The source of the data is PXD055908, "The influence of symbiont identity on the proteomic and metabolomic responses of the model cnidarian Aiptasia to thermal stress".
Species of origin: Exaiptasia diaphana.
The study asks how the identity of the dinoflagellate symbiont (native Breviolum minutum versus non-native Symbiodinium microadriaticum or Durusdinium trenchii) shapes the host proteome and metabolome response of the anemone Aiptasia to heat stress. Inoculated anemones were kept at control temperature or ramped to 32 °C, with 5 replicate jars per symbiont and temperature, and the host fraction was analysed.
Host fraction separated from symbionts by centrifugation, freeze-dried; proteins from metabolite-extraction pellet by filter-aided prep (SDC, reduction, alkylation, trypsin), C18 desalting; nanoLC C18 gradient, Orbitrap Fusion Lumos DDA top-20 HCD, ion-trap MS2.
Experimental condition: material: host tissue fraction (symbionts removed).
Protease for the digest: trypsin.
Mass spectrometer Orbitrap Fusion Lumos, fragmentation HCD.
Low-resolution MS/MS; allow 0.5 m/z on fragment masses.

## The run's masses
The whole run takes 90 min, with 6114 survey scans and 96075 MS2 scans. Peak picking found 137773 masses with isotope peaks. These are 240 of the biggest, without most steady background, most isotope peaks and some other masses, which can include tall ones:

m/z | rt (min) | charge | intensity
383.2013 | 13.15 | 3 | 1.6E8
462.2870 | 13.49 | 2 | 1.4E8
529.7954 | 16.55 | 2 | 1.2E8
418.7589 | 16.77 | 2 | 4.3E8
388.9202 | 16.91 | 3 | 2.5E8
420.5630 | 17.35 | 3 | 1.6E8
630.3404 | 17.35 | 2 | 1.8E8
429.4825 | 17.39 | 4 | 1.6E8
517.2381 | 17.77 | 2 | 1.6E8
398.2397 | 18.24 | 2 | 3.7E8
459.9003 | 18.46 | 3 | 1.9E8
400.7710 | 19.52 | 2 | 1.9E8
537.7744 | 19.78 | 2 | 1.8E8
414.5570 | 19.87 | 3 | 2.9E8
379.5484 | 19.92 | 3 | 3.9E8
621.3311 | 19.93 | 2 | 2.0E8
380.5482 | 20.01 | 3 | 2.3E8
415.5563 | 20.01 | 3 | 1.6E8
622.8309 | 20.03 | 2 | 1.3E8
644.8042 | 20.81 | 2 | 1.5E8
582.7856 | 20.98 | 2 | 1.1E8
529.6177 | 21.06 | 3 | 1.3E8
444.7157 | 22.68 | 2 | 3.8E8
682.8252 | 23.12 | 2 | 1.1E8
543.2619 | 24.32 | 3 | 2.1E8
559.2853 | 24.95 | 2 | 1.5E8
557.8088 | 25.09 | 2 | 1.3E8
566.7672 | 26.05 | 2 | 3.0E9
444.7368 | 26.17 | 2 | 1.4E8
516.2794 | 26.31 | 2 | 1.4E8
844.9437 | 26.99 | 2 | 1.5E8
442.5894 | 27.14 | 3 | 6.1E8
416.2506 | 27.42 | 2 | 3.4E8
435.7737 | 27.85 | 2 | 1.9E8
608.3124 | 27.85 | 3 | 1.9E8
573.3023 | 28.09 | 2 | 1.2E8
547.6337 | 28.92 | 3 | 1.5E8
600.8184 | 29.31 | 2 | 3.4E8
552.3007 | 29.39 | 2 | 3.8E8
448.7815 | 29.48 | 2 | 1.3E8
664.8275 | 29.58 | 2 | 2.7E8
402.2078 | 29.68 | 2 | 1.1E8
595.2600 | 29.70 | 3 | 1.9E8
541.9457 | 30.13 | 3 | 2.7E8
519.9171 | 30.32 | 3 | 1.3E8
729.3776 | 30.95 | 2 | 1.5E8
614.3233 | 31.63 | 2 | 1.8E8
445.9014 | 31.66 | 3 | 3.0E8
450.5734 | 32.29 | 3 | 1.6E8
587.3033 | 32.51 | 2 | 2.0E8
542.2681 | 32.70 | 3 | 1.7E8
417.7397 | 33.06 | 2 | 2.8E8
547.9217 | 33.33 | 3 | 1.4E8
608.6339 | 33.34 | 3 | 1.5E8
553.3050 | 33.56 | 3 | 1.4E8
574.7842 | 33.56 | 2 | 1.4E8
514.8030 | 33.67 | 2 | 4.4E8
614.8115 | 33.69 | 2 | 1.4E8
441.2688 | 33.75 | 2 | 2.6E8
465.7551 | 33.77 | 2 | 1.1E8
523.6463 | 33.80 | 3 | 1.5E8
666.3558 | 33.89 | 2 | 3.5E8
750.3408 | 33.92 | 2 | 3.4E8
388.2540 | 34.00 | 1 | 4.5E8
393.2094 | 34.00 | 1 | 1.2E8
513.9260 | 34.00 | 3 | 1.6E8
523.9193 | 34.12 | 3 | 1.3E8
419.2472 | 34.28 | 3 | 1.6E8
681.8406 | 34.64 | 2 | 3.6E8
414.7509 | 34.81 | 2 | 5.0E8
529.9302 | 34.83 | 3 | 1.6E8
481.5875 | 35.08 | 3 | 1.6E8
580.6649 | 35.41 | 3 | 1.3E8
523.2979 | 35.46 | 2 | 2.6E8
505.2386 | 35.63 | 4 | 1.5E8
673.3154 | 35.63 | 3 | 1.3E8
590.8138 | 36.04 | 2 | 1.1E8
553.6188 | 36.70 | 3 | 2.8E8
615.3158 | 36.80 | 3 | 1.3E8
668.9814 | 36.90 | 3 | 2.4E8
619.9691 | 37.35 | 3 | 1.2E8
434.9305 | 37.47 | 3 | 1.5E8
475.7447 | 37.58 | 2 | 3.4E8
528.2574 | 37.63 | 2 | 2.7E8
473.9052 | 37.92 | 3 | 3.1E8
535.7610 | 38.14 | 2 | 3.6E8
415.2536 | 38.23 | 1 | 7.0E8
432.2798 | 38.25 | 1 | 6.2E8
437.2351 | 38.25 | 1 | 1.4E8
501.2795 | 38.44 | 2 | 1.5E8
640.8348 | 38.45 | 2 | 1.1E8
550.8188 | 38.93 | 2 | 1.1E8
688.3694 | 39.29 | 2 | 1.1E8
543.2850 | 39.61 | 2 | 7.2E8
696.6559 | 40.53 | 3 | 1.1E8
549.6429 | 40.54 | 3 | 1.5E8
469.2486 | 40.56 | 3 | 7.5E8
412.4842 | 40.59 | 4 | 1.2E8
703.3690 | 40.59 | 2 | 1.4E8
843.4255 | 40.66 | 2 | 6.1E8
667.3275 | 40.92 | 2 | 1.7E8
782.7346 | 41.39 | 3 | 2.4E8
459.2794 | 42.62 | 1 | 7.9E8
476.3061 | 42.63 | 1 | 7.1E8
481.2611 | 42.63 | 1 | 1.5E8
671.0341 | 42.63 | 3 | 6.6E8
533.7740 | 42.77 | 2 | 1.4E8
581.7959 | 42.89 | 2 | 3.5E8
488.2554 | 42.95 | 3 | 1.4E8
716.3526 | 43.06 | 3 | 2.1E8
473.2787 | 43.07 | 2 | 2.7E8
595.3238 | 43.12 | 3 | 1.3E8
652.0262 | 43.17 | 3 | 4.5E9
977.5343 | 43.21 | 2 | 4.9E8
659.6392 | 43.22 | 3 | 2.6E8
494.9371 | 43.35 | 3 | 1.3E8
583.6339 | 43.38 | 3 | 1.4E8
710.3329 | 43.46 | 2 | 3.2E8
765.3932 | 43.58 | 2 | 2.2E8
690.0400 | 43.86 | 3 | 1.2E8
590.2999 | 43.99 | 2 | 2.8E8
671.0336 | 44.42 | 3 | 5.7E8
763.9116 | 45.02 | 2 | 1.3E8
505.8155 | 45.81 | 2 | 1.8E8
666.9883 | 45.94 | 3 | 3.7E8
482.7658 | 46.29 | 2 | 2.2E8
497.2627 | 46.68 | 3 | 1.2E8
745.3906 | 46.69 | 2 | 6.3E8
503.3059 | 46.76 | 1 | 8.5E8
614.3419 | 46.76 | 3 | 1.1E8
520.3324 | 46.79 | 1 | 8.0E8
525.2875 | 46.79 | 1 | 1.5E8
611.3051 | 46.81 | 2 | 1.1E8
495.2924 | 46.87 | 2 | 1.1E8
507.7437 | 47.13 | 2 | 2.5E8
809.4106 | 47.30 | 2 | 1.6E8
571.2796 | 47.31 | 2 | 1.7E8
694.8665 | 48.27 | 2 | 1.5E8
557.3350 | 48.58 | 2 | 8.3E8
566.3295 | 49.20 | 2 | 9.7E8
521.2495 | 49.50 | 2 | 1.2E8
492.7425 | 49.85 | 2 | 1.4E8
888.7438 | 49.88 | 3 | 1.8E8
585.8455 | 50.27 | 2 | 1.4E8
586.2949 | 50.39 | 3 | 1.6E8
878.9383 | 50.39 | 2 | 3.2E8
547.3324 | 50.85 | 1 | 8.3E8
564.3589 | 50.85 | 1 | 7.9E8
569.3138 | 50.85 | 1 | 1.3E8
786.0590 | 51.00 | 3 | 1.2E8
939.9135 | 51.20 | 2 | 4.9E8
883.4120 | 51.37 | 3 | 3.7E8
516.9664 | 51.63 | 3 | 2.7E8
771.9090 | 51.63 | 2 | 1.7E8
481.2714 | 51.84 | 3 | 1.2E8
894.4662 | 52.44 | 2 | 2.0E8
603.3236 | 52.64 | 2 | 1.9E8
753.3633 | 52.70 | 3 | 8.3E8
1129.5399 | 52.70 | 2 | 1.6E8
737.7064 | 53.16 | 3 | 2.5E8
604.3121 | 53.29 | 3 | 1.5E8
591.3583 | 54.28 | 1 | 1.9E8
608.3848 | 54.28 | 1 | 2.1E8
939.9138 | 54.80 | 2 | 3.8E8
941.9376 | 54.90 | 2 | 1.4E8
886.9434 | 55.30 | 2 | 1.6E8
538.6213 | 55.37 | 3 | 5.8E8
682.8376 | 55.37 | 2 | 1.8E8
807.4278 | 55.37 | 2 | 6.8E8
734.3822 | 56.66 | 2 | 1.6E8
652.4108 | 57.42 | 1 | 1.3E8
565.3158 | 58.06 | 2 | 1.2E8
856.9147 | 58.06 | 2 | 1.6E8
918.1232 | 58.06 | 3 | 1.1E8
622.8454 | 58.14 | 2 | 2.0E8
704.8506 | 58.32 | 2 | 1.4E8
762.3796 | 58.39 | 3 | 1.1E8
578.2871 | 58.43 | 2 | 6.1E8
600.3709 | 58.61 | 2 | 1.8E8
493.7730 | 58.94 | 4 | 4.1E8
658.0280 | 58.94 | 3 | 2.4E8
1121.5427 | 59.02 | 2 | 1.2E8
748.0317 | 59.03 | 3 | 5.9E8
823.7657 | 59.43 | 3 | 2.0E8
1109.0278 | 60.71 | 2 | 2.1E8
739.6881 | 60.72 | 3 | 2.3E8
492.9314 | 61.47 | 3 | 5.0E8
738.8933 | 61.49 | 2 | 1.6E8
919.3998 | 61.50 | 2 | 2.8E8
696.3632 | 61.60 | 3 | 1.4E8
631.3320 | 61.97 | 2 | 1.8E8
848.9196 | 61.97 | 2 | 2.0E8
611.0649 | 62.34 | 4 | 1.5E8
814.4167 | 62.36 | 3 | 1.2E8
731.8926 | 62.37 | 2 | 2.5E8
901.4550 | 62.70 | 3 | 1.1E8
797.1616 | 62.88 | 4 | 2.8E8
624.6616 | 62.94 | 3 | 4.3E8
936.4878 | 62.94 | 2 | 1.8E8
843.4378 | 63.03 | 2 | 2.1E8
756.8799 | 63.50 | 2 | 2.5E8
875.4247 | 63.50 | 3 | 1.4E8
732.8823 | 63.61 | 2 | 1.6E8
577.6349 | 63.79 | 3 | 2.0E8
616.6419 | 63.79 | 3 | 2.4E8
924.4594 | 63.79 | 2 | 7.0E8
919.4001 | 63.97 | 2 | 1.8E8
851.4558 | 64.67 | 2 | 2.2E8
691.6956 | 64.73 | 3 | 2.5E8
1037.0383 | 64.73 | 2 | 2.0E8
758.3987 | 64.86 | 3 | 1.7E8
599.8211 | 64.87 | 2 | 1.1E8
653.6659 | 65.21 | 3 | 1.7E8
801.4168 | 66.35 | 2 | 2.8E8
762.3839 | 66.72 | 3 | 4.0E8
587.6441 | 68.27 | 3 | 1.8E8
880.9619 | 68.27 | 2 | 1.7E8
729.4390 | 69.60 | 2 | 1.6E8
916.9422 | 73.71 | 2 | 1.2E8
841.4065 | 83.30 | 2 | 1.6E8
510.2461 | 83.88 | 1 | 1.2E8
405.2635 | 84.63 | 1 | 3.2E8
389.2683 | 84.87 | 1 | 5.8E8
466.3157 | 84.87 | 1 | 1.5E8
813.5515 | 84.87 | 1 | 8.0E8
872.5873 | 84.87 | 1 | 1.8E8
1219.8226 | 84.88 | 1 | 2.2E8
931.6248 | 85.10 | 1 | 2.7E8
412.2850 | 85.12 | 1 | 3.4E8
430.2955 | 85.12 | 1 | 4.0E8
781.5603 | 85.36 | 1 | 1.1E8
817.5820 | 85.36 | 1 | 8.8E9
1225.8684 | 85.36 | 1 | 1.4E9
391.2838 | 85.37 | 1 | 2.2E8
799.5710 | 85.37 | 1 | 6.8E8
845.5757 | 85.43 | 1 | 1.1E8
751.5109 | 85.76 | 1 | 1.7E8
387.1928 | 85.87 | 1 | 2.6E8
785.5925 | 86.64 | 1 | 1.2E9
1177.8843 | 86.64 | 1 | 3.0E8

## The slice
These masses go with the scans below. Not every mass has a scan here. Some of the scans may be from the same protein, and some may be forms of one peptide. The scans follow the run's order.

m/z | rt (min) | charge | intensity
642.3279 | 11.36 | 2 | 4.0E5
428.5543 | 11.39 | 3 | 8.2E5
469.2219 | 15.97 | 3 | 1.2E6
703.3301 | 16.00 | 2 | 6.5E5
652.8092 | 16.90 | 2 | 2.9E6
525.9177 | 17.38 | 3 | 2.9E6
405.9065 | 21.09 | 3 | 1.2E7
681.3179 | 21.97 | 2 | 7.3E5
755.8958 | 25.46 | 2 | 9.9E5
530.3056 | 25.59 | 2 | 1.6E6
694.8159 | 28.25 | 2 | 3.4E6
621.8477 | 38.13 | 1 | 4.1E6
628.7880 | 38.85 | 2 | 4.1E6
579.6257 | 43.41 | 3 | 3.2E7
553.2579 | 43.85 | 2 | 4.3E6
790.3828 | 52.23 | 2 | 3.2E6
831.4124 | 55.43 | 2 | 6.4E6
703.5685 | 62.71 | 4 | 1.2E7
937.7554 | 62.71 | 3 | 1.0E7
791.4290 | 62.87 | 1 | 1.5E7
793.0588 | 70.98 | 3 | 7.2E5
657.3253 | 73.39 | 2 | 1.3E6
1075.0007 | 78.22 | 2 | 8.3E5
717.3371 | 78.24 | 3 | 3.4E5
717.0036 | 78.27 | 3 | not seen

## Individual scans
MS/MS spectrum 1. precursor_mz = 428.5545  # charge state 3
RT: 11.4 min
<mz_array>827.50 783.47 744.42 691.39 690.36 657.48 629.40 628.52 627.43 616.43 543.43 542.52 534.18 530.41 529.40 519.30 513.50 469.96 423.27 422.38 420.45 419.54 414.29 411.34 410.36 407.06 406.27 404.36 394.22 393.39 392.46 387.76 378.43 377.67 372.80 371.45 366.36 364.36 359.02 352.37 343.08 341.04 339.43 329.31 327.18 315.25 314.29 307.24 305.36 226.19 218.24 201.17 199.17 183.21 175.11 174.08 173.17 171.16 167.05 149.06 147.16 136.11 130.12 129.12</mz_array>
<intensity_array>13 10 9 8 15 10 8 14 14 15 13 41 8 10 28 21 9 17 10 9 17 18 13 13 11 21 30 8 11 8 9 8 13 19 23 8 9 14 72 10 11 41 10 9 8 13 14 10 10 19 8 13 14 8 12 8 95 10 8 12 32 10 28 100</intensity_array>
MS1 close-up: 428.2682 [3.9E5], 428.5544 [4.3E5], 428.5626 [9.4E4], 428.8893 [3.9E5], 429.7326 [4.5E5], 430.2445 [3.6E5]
Putative IDs: {"TVGAQHFHTSAK": 0.99}
Marked peaks:
y1-H2O: 129.12
y1: 147.16
a2: 173.17
b2-H2O: 183.21
b2: 201.17
y2: 218.24
y3: 305.36
b4: 329.31
b7^2+: 371.45
y4: 406.27
y7^2+: 414.29
y10^2+: 542.52
y6: 690.36
y6 isotope: 691.39
y7: 827.50

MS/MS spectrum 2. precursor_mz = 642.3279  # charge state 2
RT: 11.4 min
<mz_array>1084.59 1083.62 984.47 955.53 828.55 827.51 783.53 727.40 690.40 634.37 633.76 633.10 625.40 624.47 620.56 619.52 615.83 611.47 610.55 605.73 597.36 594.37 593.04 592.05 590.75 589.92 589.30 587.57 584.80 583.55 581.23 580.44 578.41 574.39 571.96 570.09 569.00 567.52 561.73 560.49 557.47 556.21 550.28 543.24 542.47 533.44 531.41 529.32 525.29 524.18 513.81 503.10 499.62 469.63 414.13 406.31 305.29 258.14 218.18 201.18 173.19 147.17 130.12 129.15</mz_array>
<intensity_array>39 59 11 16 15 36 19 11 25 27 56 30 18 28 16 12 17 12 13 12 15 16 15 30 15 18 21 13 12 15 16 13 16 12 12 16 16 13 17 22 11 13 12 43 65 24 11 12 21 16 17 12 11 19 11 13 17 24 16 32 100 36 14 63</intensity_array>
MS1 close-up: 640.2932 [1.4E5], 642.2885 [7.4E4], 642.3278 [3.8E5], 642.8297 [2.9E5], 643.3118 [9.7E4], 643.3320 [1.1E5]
The same neutral mass as scan 1, at another charge and at about the same time. Shared peaks include that scan's b2, y1, y2, y3, y4, y6, y7 and y10^2+.
Putative IDs: {"TVGAQHFHTSAK": 0.99}
Marked peaks:
y1-H2O: 129.15
y1: 147.17
a2: 173.19
b2: 201.18
y2: 218.18
b3: 258.14
y3: 305.29
y4: 406.31
y9^2+: 513.81
y5-H2O: 525.29
y10^2+: 542.47
y11^2+: 592.05
b6: 594.37
p-H2O^2+: 633.76
y6: 690.40
y7: 827.51
y7 isotope: 828.55
y8: 955.53
y10: 1083.62
y10 isotope: 1084.59

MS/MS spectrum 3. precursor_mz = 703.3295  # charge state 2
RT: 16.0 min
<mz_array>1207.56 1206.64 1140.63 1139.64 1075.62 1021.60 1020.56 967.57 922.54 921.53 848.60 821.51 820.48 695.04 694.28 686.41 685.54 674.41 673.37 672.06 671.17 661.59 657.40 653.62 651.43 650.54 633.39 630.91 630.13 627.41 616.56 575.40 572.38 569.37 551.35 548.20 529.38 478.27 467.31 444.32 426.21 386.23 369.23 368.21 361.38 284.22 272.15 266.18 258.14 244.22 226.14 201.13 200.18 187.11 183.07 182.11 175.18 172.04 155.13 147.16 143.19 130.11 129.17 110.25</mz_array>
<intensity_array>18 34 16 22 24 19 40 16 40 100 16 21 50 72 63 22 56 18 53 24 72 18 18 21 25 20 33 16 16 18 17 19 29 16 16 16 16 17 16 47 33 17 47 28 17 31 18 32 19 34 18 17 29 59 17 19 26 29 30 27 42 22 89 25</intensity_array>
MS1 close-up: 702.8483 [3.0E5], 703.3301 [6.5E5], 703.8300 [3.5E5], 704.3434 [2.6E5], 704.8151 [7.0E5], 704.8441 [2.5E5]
Putative IDs: {"QAGEVTFTQC[Carbamidomethyl]HK": 0.99}
Marked peaks:
immonium H: 110.25
y1-H2O: 129.17
y1: 147.16
b2-H2O: 182.11
b2: 200.18
y2-H2O: 266.18
y2: 284.22
b4-H2O: 368.21
b4-NH3: 369.23
b4: 386.23
y3-H2O: 426.21
y3: 444.32
b5-H2O: 467.31
b6-NH3: 569.37
y4: 572.38
y9^2+: 575.40
y5: 673.37
y5 isotope: 674.41
p-H2O^2+: 694.28
y6: 820.48
y6 isotope: 821.51
y7: 921.53
y7 isotope: 922.54
y8: 1020.56
y8 isotope: 1021.60
y10: 1206.64
y10 isotope: 1207.56

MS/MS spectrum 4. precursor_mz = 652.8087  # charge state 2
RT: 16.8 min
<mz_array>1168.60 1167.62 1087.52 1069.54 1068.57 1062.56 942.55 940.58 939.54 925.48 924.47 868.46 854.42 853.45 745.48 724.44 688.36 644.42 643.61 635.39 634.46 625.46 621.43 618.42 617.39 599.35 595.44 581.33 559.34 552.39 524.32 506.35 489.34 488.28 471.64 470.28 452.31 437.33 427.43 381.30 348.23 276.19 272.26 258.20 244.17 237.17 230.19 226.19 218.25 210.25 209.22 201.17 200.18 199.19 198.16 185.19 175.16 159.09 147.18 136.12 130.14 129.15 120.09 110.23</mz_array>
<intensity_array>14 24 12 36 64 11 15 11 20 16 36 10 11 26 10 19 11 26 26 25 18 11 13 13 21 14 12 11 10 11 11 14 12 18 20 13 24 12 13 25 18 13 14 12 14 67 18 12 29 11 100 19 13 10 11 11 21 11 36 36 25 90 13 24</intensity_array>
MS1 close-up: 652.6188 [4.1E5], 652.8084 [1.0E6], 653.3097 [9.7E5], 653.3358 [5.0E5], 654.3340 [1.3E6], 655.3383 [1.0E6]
Putative IDs: {"HVEASEAEAYAK": 0.99}
Marked peaks:
y1-H2O: 129.15
immonium Y: 136.12
y1: 147.18
y2-H2O: 200.18
y2-NH3: 201.17
a2: 209.22
y2: 218.25
b2: 237.17
b3-H2O: 348.23
y3: 381.30
b8^2+: 427.43
b4: 437.33
y4: 452.31
y9^2+: 470.28
b5-H2O: 506.35
b5: 524.32
y5: 581.33
b6-H2O or y6-NH3: 635.39
b7: 724.44
b8: 853.45
b8 isotope: 854.42
y8: 868.46
b9: 924.47
b9 isotope: 925.48
y9: 939.54
y9 isotope: 940.58
y10: 1068.57
y10 isotope: 1069.54
b10: 1087.52
y11: 1167.62
y11 isotope: 1168.60

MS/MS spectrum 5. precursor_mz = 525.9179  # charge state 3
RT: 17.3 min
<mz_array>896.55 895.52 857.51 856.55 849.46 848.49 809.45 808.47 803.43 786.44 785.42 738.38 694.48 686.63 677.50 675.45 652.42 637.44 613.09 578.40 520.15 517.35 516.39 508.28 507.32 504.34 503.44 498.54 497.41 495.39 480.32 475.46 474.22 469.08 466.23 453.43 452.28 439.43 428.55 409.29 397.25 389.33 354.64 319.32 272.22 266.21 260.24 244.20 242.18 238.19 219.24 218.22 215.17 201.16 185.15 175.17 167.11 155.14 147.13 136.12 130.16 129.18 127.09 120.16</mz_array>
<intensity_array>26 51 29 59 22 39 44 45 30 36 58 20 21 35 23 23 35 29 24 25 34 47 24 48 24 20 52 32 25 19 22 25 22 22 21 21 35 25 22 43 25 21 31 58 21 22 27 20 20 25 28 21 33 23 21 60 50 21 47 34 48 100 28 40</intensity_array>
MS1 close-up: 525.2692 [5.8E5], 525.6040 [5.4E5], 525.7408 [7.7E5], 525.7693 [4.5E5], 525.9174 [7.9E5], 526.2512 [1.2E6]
Against scan 4, the neutral mass is about 271.13 Da heavier. Shared peaks include that scan's y1, y2 and y4. Moved by the same mass: scan 4's b2 to 508.28 (b4 here), y3 to 652.42 (y6 here).
Putative IDs: {"DRHVEASEAEAYAK": 0.99}
Marked peaks:
immonium Y: 136.12
y1: 147.13
y2-NH3: 201.16
y2: 218.22
a2: 244.20
b2: 272.22
b5^2+: 319.32
b6^2+: 354.64
b7-H2O^2+: 389.33
b3: 409.29
y4: 452.28
a4: 480.32
b9^2+: 498.54
b4: 508.28
p-H2O^3+: 520.15
b5: 637.44
y6: 652.42

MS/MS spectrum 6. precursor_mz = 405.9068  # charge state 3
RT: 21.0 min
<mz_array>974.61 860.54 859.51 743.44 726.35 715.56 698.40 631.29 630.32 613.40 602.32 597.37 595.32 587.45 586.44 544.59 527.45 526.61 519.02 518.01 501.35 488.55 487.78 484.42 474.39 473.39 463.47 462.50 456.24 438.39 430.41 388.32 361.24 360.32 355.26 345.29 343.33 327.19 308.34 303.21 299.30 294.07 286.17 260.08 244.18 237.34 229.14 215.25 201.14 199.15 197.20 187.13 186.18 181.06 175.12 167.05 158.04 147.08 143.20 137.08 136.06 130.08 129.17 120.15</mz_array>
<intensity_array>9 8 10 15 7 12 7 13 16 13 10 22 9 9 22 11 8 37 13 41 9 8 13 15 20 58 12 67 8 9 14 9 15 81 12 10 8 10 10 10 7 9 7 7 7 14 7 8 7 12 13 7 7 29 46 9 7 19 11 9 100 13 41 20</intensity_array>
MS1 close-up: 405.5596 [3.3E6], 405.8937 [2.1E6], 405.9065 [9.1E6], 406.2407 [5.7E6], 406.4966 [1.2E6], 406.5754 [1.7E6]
Putative IDs: {"KLDGSELLGKR": 0.99}
Marked peaks:
y1-NH3: 158.04
y1: 175.12
y4^2+: 237.34
y2-NH3: 286.17
y5^2+: 294.07
y2: 303.21
y3: 360.32
y3 isotope: 361.24
y8^2+: 430.41
y4: 473.39
y4 isotope: 474.39
y9^2+: 487.78
b5: 501.35
y10^2+: 544.59
y5: 586.44
y5 isotope: 587.45
b6: 630.32
y6-NH3: 698.40
y6: 715.56
b7-NH3: 726.35
b7: 743.44
y8: 859.51
y9: 974.61

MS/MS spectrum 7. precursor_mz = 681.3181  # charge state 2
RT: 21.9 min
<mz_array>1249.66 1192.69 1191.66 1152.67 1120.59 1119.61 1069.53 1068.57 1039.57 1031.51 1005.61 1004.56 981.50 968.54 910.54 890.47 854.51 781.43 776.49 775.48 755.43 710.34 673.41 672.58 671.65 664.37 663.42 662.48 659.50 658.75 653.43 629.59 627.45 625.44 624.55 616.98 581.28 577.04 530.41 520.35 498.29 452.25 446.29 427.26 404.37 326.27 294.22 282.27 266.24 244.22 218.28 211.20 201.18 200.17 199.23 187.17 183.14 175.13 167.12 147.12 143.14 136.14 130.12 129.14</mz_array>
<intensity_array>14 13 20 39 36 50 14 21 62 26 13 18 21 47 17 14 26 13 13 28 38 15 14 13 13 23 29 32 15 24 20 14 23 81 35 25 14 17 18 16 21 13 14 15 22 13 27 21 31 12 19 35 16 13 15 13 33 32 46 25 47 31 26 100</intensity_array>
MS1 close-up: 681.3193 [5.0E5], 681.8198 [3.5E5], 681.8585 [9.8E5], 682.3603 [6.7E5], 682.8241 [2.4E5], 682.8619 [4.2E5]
Putative IDs: {"H[Carbamidomethyl]VEASEAEAYAK": 0.45, "[Carbamidomethyl]-HVEASEAEAYAK": 0.20}
These differ only in where the modification sits.
Marked peaks under the best match:
y1-H2O: 129.14
immonium Y: 136.14
y1: 147.12
a1: 167.12
y2-NH3: 201.18
y2: 218.28
a2: 266.24
b2: 294.22
y4: 452.25
b5 or y5: 581.28
b6: 710.34
y7 or b7: 781.43
b8: 910.54
b9: 981.50
y10: 1068.57
y10 isotope: 1069.53

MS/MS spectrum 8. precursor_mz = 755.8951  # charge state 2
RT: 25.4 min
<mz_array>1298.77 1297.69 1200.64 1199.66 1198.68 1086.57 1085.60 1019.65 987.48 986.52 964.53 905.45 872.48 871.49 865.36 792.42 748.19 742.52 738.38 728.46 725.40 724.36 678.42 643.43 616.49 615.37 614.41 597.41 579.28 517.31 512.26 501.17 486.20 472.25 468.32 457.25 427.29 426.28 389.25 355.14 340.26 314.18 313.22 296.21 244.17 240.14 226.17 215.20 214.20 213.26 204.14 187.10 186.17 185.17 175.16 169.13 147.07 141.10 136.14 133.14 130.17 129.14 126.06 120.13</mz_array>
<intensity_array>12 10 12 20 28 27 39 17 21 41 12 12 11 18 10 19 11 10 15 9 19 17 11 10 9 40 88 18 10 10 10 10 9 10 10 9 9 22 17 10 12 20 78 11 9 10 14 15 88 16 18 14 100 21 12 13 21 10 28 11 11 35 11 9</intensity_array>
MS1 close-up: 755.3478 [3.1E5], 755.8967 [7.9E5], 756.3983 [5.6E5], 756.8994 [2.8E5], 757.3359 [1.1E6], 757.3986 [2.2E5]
Putative IDs: {"NVVIVDEQPQNQK": 0.99}
Marked peaks:
y1-H2O: 129.14
y1: 147.07
a2: 186.17
b2: 214.20
b3-NH3: 296.21
b3: 313.22
y3: 389.25
b4: 426.28
y4: 517.31
y5-NH3: 597.41
y5: 614.41
y5 isotope: 615.37
y6-NH3: 725.40
y6: 742.52
y7: 871.49
y7 isotope: 872.48
y8: 986.52
y8 isotope: 987.48
y9: 1085.60
y9 isotope: 1086.57
y10: 1198.68
y10 isotope: 1199.66
y11: 1297.69

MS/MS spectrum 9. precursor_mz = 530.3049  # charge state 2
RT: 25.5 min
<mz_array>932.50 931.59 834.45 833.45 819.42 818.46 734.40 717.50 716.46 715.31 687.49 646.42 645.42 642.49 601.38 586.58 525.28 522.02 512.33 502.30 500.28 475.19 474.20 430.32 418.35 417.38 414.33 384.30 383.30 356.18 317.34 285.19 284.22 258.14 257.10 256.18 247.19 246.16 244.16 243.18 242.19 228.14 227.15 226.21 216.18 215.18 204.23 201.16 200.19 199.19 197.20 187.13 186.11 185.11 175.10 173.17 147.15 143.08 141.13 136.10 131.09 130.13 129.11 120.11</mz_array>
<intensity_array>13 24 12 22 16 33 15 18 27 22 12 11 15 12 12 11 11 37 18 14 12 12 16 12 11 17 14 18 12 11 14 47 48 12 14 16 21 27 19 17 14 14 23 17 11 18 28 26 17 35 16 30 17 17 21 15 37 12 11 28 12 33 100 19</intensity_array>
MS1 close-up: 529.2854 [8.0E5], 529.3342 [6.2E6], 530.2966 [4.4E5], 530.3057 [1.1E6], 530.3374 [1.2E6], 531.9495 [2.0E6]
Compared with scan 6, the neutral mass is about 156.10 Da lighter. Shifted by that mass: that scan's y2 to 147.15 (y1 here), y3 to 204.23 (y2 here), y4 to 317.34 (y3 here), y5 to 430.32 (y4 here), y9 to 818.46 (y8 here).
Putative IDs: {"KLDGSELLGK": 0.99}
Marked peaks:
y1-H2O: 129.11
y1: 147.15
y2-H2O: 186.11
y2-NH3: 187.13
y2: 204.23
b2: 242.19
y3: 317.34
b4: 414.33
y4: 430.32
y8: 818.46
y8 isotope: 819.42
y9: 931.59
y9 isotope: 932.50

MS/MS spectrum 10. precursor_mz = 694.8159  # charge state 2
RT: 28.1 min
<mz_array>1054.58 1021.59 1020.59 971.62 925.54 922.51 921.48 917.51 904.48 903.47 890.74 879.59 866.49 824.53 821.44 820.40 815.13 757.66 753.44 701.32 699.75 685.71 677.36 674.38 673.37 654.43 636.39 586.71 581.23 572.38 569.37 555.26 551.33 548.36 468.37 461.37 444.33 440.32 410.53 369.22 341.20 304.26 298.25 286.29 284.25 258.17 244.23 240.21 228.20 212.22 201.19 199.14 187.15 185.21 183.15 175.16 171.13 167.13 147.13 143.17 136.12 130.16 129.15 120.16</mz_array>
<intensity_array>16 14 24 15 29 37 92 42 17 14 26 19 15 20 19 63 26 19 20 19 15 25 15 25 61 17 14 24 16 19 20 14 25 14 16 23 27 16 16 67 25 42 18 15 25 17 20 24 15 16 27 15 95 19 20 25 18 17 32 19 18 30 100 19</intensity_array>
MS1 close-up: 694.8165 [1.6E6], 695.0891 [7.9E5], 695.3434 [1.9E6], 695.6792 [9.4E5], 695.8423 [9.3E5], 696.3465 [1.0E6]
Relative to scan 3, the neutral mass is about 17.03 Da lighter. Recurring here: that scan's y1, y2, y3, y4, y5, y6, y7 and y8. Shifted by that mass: scan 3's b2 to 183.15, b4 to 369.22.
Putative IDs: {"[Gln->pyro-Glu]-QAGEVTFTQC[Carbamidomethyl]HK": 0.99}
Marked peaks:
immonium F: 120.16
y1-H2O: 129.15
y1: 147.13
b2: 183.15
a3: 212.22
b3: 240.21
y2: 284.25
a4: 341.20
b4: 369.22
a5: 440.32
y3: 444.33
y7^2+: 461.37
b5: 468.37
b6-H2O: 551.33
y4-NH3: 555.26
b6: 569.37
y4: 572.38
y5: 673.37
y5 isotope: 674.38
y6: 820.40
y6 isotope: 821.44
y7-H2O: 903.47
y7-NH3: 904.48
y7: 921.48
y7 isotope: 922.51
y8: 1020.59
y8 isotope: 1021.59

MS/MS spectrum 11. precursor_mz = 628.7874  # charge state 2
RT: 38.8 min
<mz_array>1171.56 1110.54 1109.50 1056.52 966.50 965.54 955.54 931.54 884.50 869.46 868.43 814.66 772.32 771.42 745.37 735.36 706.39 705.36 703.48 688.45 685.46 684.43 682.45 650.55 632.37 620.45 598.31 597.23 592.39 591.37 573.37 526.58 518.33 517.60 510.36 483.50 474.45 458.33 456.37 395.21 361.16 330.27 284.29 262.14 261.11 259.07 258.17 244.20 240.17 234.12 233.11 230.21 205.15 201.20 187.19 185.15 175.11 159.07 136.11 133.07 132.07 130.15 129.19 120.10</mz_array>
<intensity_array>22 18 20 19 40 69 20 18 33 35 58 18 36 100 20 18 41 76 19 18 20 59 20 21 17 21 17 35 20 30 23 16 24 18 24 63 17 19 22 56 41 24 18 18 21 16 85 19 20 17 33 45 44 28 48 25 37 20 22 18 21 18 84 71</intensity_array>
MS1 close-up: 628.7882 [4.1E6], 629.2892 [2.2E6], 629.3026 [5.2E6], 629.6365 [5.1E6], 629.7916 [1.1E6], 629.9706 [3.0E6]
Putative IDs: {"FGSPYNTEWR": 0.99}
Marked peaks:
immonium Y: 136.11
immonium W: 159.07
y1: 175.11
b2-H2O: 187.19
b2: 205.15
y2: 361.16
y7^2+: 483.50
y4-H2O: 573.37
y4: 591.37
y5: 705.36
y5 isotope: 706.39
y6: 868.43
y6 isotope: 869.46
y7: 965.54
y7 isotope: 966.50
y9: 1109.50

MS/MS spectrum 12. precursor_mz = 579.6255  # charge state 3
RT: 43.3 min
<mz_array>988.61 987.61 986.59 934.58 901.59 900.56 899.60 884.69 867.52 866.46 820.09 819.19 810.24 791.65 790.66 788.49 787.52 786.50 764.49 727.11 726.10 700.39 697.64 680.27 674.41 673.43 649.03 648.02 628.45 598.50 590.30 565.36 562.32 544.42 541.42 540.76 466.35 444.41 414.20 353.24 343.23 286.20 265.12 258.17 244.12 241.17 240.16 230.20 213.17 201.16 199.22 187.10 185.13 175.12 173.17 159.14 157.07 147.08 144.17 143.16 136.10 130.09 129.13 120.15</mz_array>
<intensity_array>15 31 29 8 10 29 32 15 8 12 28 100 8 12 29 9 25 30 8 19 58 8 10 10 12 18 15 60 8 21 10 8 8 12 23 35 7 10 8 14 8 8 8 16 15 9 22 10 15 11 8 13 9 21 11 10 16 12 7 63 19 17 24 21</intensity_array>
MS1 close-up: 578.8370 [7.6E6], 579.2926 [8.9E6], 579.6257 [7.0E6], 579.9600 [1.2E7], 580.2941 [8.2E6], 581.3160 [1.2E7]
Putative IDs: {"VGEGVVDFASESDLRR with an M+1 precursor": 0.99}
Marked peaks:
immonium F: 120.15
a2: 129.13
b2 or y1-H2O: 157.07
y1: 175.12
a3: 258.17
b3: 286.20
b4: 343.23
y3: 444.41
y9^2+: 540.76
y10^2+: 598.50
y11^2+: 648.02
y12^2+: 697.64
y13^2+: 726.10
y14^2+: 790.66
y15^2+: 819.19

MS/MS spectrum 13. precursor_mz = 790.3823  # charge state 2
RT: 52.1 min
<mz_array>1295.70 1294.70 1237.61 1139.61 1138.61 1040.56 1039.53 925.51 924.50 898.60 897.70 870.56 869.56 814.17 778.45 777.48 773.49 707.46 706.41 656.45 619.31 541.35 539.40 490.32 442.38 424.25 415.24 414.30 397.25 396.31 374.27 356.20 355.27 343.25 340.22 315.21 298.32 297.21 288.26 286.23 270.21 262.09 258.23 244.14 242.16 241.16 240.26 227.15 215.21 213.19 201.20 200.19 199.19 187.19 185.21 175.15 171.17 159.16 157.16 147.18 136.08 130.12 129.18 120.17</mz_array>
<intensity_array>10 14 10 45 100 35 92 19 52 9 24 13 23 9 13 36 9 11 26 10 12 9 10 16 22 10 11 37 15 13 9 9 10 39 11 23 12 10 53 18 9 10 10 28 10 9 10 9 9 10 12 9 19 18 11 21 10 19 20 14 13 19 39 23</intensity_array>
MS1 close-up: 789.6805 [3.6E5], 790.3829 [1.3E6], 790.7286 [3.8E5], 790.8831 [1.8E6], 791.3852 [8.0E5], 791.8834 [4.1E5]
Putative IDs: {"VGEGVVDFASESDLR": 0.99}
Marked peaks:
immonium F: 120.17
a2: 129.18
b2: 157.16
y1: 175.15
a3: 258.23
y2-H2O: 270.21
b3: 286.23
y2: 288.26
a4: 315.21
b4: 343.25
a5: 414.30
b5-H2O: 424.25
b5: 442.38
y4: 490.32
b6: 541.35
y5: 619.31
b7: 656.45
y6: 706.41
y6 isotope: 707.46
y7: 777.48
y7 isotope: 778.45
y8: 924.50
y8 isotope: 925.51
y9: 1039.53
y9 isotope: 1040.56
y10: 1138.61
y10 isotope: 1139.61
y11: 1237.61
y12: 1294.70
y12 isotope: 1295.70

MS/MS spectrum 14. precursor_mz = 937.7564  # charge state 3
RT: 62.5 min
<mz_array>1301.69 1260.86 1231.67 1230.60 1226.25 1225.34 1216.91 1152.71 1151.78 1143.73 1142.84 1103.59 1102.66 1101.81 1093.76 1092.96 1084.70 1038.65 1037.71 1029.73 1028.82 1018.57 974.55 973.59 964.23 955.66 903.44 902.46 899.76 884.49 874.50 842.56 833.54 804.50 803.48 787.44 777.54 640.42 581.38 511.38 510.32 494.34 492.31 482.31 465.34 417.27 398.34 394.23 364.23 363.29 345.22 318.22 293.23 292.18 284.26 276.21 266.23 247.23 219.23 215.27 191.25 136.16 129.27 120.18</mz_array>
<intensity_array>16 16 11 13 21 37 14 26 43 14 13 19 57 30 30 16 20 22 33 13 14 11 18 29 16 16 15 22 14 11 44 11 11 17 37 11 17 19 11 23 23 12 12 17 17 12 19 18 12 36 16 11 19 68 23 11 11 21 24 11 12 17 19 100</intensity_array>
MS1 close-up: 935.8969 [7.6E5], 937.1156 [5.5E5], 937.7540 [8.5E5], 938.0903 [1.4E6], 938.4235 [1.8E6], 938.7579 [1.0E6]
Putative IDs: {"SGFAFVEFEDEHDAQEAVYELNHK": 0.99}
Marked peaks:
immonium F: 120.18
immonium Y: 136.16
y2-H2O: 266.23
y2: 284.26
b3: 292.18
b4-H2O: 345.22
b4: 363.29
b4 isotope: 364.23
y3: 398.34
a5: 482.31
b5-H2O: 492.31
y4-NH3: 494.34
b5: 510.32
y4: 511.38
a6: 581.38
y5: 640.42
y13^2+: 777.54
y6: 803.48
y6 isotope: 804.50
y7-H2O: 884.49
y15^2+: 899.76
y7: 902.46
y7 isotope: 903.44
y16^2+: 964.23
y8: 973.59
y8 isotope: 974.55
y17^2+: 1037.71
y9: 1102.66
y9 isotope: 1103.59
y19^2+: 1151.78
y20^2+: 1225.34
y10 or a11: 1230.60
y21^2+: 1260.86
y11: 1301.69

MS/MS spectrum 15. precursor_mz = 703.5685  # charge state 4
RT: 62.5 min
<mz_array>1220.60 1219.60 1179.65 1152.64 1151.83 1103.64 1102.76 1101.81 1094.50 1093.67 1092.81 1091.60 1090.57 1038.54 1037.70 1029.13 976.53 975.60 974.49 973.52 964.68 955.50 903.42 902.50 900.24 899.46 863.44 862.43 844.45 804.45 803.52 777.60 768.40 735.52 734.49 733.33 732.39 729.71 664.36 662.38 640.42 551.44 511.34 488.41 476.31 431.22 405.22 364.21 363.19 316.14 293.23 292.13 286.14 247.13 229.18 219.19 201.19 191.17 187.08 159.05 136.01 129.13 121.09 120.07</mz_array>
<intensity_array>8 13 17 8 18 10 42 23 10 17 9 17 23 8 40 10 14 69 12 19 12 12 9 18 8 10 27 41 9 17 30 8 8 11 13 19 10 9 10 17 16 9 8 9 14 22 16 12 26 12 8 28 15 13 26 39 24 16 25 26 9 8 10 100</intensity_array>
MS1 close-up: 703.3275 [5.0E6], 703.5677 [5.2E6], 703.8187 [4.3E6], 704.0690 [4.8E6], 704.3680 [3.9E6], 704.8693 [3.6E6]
Same neutral mass as scan 14, in a different charge state and at about the same time. Recurring here: scan 14's y6, y7, y8, y9, y13^2+, y15^2+, y17^2+ and y19^2+.
Putative IDs: {"SGFAFVEFEDEHDAQEAVYELNHK": 0.99}
Marked peaks:
immonium F: 120.07
y1-H2O: 129.13
immonium Y: 136.01
b3: 292.13
b4: 363.19
y4: 511.34
y5: 640.42
y13^2+: 777.60
y6: 803.52
y6 isotope: 804.45
y15^2+: 899.46
y7: 902.50
y7 isotope: 903.42
b17^2+ or y8-H2O: 955.50
y8: 973.52
y8 isotope: 974.49
y17^2+: 1037.70
y9: 1102.76
y9 isotope: 1103.64
y19^2+: 1151.83

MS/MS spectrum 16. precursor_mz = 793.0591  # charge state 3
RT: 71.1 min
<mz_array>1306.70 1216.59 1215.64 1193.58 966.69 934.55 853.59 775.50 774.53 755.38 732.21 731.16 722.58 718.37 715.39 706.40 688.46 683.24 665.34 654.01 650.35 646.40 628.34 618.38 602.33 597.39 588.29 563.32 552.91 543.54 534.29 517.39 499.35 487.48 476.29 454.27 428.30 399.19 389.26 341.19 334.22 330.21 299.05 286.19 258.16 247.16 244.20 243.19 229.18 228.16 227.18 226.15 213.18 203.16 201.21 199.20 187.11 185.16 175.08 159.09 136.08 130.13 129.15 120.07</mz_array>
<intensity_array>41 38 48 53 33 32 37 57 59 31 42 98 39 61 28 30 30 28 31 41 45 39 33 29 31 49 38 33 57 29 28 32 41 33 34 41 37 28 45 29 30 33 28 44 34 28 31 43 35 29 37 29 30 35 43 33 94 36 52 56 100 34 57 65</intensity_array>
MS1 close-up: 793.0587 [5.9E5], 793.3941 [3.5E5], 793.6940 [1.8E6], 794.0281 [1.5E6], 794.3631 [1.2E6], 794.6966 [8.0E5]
Putative IDs: {"DSNGAILVYDITDEDSFFKVK with an M+1 precursor": 0.90}
Marked peaks:
immonium F: 120.07
y1-H2O: 129.15
immonium Y: 136.08
a2: 175.08
b2: 203.16
b3-H2O: 299.05
y5-H2O: 650.35
y12^2+: 722.58
y6: 755.38
y14^2+: 853.59
y16^2+: 966.69
y10: 1215.64
y10 isotope: 1216.59

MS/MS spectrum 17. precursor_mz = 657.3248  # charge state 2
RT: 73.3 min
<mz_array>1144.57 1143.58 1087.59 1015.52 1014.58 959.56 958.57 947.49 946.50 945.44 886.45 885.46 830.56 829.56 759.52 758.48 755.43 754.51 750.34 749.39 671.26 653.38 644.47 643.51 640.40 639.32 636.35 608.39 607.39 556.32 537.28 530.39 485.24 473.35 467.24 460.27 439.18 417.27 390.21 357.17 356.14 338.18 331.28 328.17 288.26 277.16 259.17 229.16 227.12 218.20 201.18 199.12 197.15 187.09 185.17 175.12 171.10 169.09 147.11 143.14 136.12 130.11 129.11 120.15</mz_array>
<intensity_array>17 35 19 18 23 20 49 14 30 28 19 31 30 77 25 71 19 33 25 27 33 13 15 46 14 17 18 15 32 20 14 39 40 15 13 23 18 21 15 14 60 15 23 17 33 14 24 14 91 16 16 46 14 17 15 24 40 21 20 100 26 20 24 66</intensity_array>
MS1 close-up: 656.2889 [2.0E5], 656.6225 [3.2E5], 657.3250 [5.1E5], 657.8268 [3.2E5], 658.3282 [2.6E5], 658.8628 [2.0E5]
Putative IDs: {"GIEEMFFELAK": 0.99}
Marked peaks:
immonium F: 120.15
y1-H2O: 129.11
a2: 143.14
y1: 147.11
b2: 171.10
y2-NH3: 201.18
y2: 218.20
y3: 331.28
y4: 460.27
y5: 607.39
y5 isotope: 608.39
y6: 754.51
y6 isotope: 755.43
y7: 885.46
y7 isotope: 886.45
y8: 1014.58
y8 isotope: 1015.52
y9: 1143.58
y9 isotope: 1144.57

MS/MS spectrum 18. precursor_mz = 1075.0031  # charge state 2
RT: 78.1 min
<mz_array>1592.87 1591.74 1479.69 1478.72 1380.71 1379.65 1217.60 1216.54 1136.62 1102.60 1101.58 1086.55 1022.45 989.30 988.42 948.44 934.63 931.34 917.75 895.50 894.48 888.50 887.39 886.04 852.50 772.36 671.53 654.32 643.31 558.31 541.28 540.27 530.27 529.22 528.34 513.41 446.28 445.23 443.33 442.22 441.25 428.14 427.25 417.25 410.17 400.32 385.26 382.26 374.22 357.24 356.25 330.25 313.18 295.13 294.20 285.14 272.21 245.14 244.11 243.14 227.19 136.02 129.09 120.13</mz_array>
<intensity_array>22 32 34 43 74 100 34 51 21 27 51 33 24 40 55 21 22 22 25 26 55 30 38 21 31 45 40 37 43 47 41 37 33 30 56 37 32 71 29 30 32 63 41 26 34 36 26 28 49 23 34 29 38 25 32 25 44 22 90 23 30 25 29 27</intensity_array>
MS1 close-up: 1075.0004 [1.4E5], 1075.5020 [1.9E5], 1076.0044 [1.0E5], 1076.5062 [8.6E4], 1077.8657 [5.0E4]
Putative IDs: {"DSNGAILVYDITDEDSFFK": 0.99}
Marked peaks:
immonium F: 120.13
y1-H2O: 129.09
immonium Y: 136.02
y2: 294.20
b4-H2O: 356.25
b4: 374.22
a5: 417.25
b5-H2O: 427.25
b5-NH3: 428.14
y3: 441.25
b5: 445.23
y4: 528.34
a6: 530.27
b6-H2O: 540.27
b6-NH3: 541.28
b6: 558.31
y5: 643.31
b7-NH3: 654.32
y6: 772.36
y7: 887.39
y8: 988.42
y8 isotope: 989.30
y9: 1101.58
y9 isotope: 1102.60
y10: 1216.54
y10 isotope: 1217.60
y11: 1379.65
y11 isotope: 1380.71
y12: 1478.72
y12 isotope: 1479.69
y13: 1591.74
y13 isotope: 1592.87

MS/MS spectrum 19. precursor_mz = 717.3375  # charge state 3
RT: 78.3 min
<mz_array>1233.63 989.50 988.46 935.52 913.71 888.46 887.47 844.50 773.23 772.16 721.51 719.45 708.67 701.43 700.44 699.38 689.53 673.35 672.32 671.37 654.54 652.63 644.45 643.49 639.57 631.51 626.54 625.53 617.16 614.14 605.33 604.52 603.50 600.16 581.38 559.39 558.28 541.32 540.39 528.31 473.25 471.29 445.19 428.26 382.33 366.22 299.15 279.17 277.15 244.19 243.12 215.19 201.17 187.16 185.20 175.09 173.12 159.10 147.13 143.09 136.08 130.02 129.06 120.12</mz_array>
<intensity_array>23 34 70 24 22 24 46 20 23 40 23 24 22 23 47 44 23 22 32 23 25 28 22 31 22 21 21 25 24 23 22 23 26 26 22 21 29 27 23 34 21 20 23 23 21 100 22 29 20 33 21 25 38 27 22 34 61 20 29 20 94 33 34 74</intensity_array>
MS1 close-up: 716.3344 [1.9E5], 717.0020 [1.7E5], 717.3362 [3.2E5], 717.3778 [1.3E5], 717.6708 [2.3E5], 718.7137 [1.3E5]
Putative IDs: {"DSNGAILVYDITDEDSFFK with an M+1 precursor": 0.99}
Marked peaks:
immonium F: 120.12
y1-H2O: 129.06
immonium Y: 136.08
y1: 147.13
a2: 175.09
y2-NH3: 277.15
b3-H2O: 299.15
b5-NH3: 428.26
b5: 445.19
y4: 528.31
b6: 558.28
b11^2+: 581.38
y5: 643.49
b7: 671.37
b13^2+: 689.53
y7: 887.47
y8: 988.46
y8 isotope: 989.50

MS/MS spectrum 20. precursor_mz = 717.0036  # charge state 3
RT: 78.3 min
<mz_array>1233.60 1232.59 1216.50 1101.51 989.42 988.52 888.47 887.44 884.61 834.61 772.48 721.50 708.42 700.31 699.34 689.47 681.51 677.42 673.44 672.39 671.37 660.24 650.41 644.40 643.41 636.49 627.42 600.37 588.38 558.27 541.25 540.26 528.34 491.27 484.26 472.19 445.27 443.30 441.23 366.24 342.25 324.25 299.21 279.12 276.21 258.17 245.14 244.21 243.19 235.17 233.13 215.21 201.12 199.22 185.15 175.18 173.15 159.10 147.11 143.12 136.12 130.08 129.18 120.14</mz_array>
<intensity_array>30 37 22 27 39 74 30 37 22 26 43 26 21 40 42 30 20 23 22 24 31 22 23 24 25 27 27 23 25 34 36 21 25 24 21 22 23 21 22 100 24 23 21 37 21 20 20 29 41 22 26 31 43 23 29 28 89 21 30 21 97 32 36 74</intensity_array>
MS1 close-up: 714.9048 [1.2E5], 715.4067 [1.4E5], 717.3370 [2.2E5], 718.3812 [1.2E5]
The same neutral mass as scan 18, in a different charge state and at about the same time. The peaks in common include that scan's b6, y3, y4, y6, y7, y8, y9 and y10.
Putative IDs: {"DSNGAILVYDITDEDSFFK": 0.99}
Marked peaks:
immonium F: 120.14
y1-H2O: 129.18
immonium Y: 136.12
y1: 147.11
b3^2+: 159.10
a2: 175.18
b2-H2O: 185.15
y2-H2O: 276.21
b3-H2O: 299.21
y3: 441.23
b5: 445.27
y4: 528.34
b6-H2O: 540.26
b6-NH3: 541.25
b6: 558.27
y5 or a7: 643.41
b7: 671.37
y11-H2O^2+: 681.51
b13^2+: 689.47
y6: 772.48
y7: 887.44
y8: 988.52
y8 isotope: 989.42
y9: 1101.51
y10: 1216.50

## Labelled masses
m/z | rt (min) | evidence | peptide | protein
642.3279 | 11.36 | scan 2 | TVGAQHFHTSAK | Ras-related protein Rab-21 (A0A913XE40)
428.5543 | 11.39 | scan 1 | TVGAQHFHTSAK | Ras-related protein Rab-21 (A0A913XE40)
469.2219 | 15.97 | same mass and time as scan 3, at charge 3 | QAGEVTFTQC[Carbamidomethyl]HK | RRM domain-containing protein (A0A913WTZ4)
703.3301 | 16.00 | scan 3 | QAGEVTFTQC[Carbamidomethyl]HK | RRM domain-containing protein (A0A913WTZ4)
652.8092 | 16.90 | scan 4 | HVEASEAEAYAK | Ras-related protein Rab-21 (A0A913XE40)
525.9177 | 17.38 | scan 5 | DRHVEASEAEAYAK | Ras-related protein Rab-21 (A0A913XE40)
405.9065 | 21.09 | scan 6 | KLDGSELLGKR | RRM domain-containing protein (A0A913WTZ4)
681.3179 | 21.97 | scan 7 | H[Carbamidomethyl]VEASEAEAYAK (only a guess) | Ras-related protein Rab-21 (A0A913XE40), if the peptide is right
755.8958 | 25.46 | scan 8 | NVVIVDEQPQNQK | Ras-related protein Rab-21 (A0A913XE40)
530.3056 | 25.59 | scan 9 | KLDGSELLGK | RRM domain-containing protein (A0A913WTZ4)
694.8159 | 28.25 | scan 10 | [Gln->pyro-Glu]-QAGEVTFTQC[Carbamidomethyl]HK | RRM domain-containing protein (A0A913WTZ4)
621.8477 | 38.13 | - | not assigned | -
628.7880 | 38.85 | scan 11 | FGSPYNTEWR | RRM domain-containing protein (A0A913WTZ4)
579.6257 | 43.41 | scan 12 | VGEGVVDFASESDLRR with an M+1 precursor | RRM domain-containing protein (A0A913WTZ4)
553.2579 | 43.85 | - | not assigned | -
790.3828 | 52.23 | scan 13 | VGEGVVDFASESDLR | RRM domain-containing protein (A0A913WTZ4)
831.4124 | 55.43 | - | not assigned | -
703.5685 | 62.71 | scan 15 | SGFAFVEFEDEHDAQEAVYELNHK | RRM domain-containing protein (A0A913WTZ4)
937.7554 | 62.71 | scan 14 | SGFAFVEFEDEHDAQEAVYELNHK | RRM domain-containing protein (A0A913WTZ4)
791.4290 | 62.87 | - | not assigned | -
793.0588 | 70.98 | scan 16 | DSNGAILVYDITDEDSFFKVK with an M+1 precursor | Ras-related protein Rab-21 (A0A913XE40)
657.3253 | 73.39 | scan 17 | GIEEMFFELAK | Ras-related protein Rab-21 (A0A913XE40)
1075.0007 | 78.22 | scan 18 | DSNGAILVYDITDEDSFFK | Ras-related protein Rab-21 (A0A913XE40)
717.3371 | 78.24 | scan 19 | DSNGAILVYDITDEDSFFK with an M+1 precursor | Ras-related protein Rab-21 (A0A913XE40)
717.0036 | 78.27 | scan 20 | DSNGAILVYDITDEDSFFK | Ras-related protein Rab-21 (A0A913XE40)

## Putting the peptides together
- Scans 1, 2, 4, 5, 8, 16, 17, 18, 19 and 20: 7 peptides of Ras-related protein Rab-21 (A0A913XE40). These scans cover residues 81-101, 129-154, 158-168 and 197-209 of its 214 residues. Scan 7 may belong here too.
- Scans 3, 6, 9, 10, 11, 12, 13, 14 and 15: 7 peptides of RRM domain-containing protein (A0A913WTZ4). These scans cover residues 40-63, 104-113, 134-145, 148-163 and 167-177 of its 239 residues.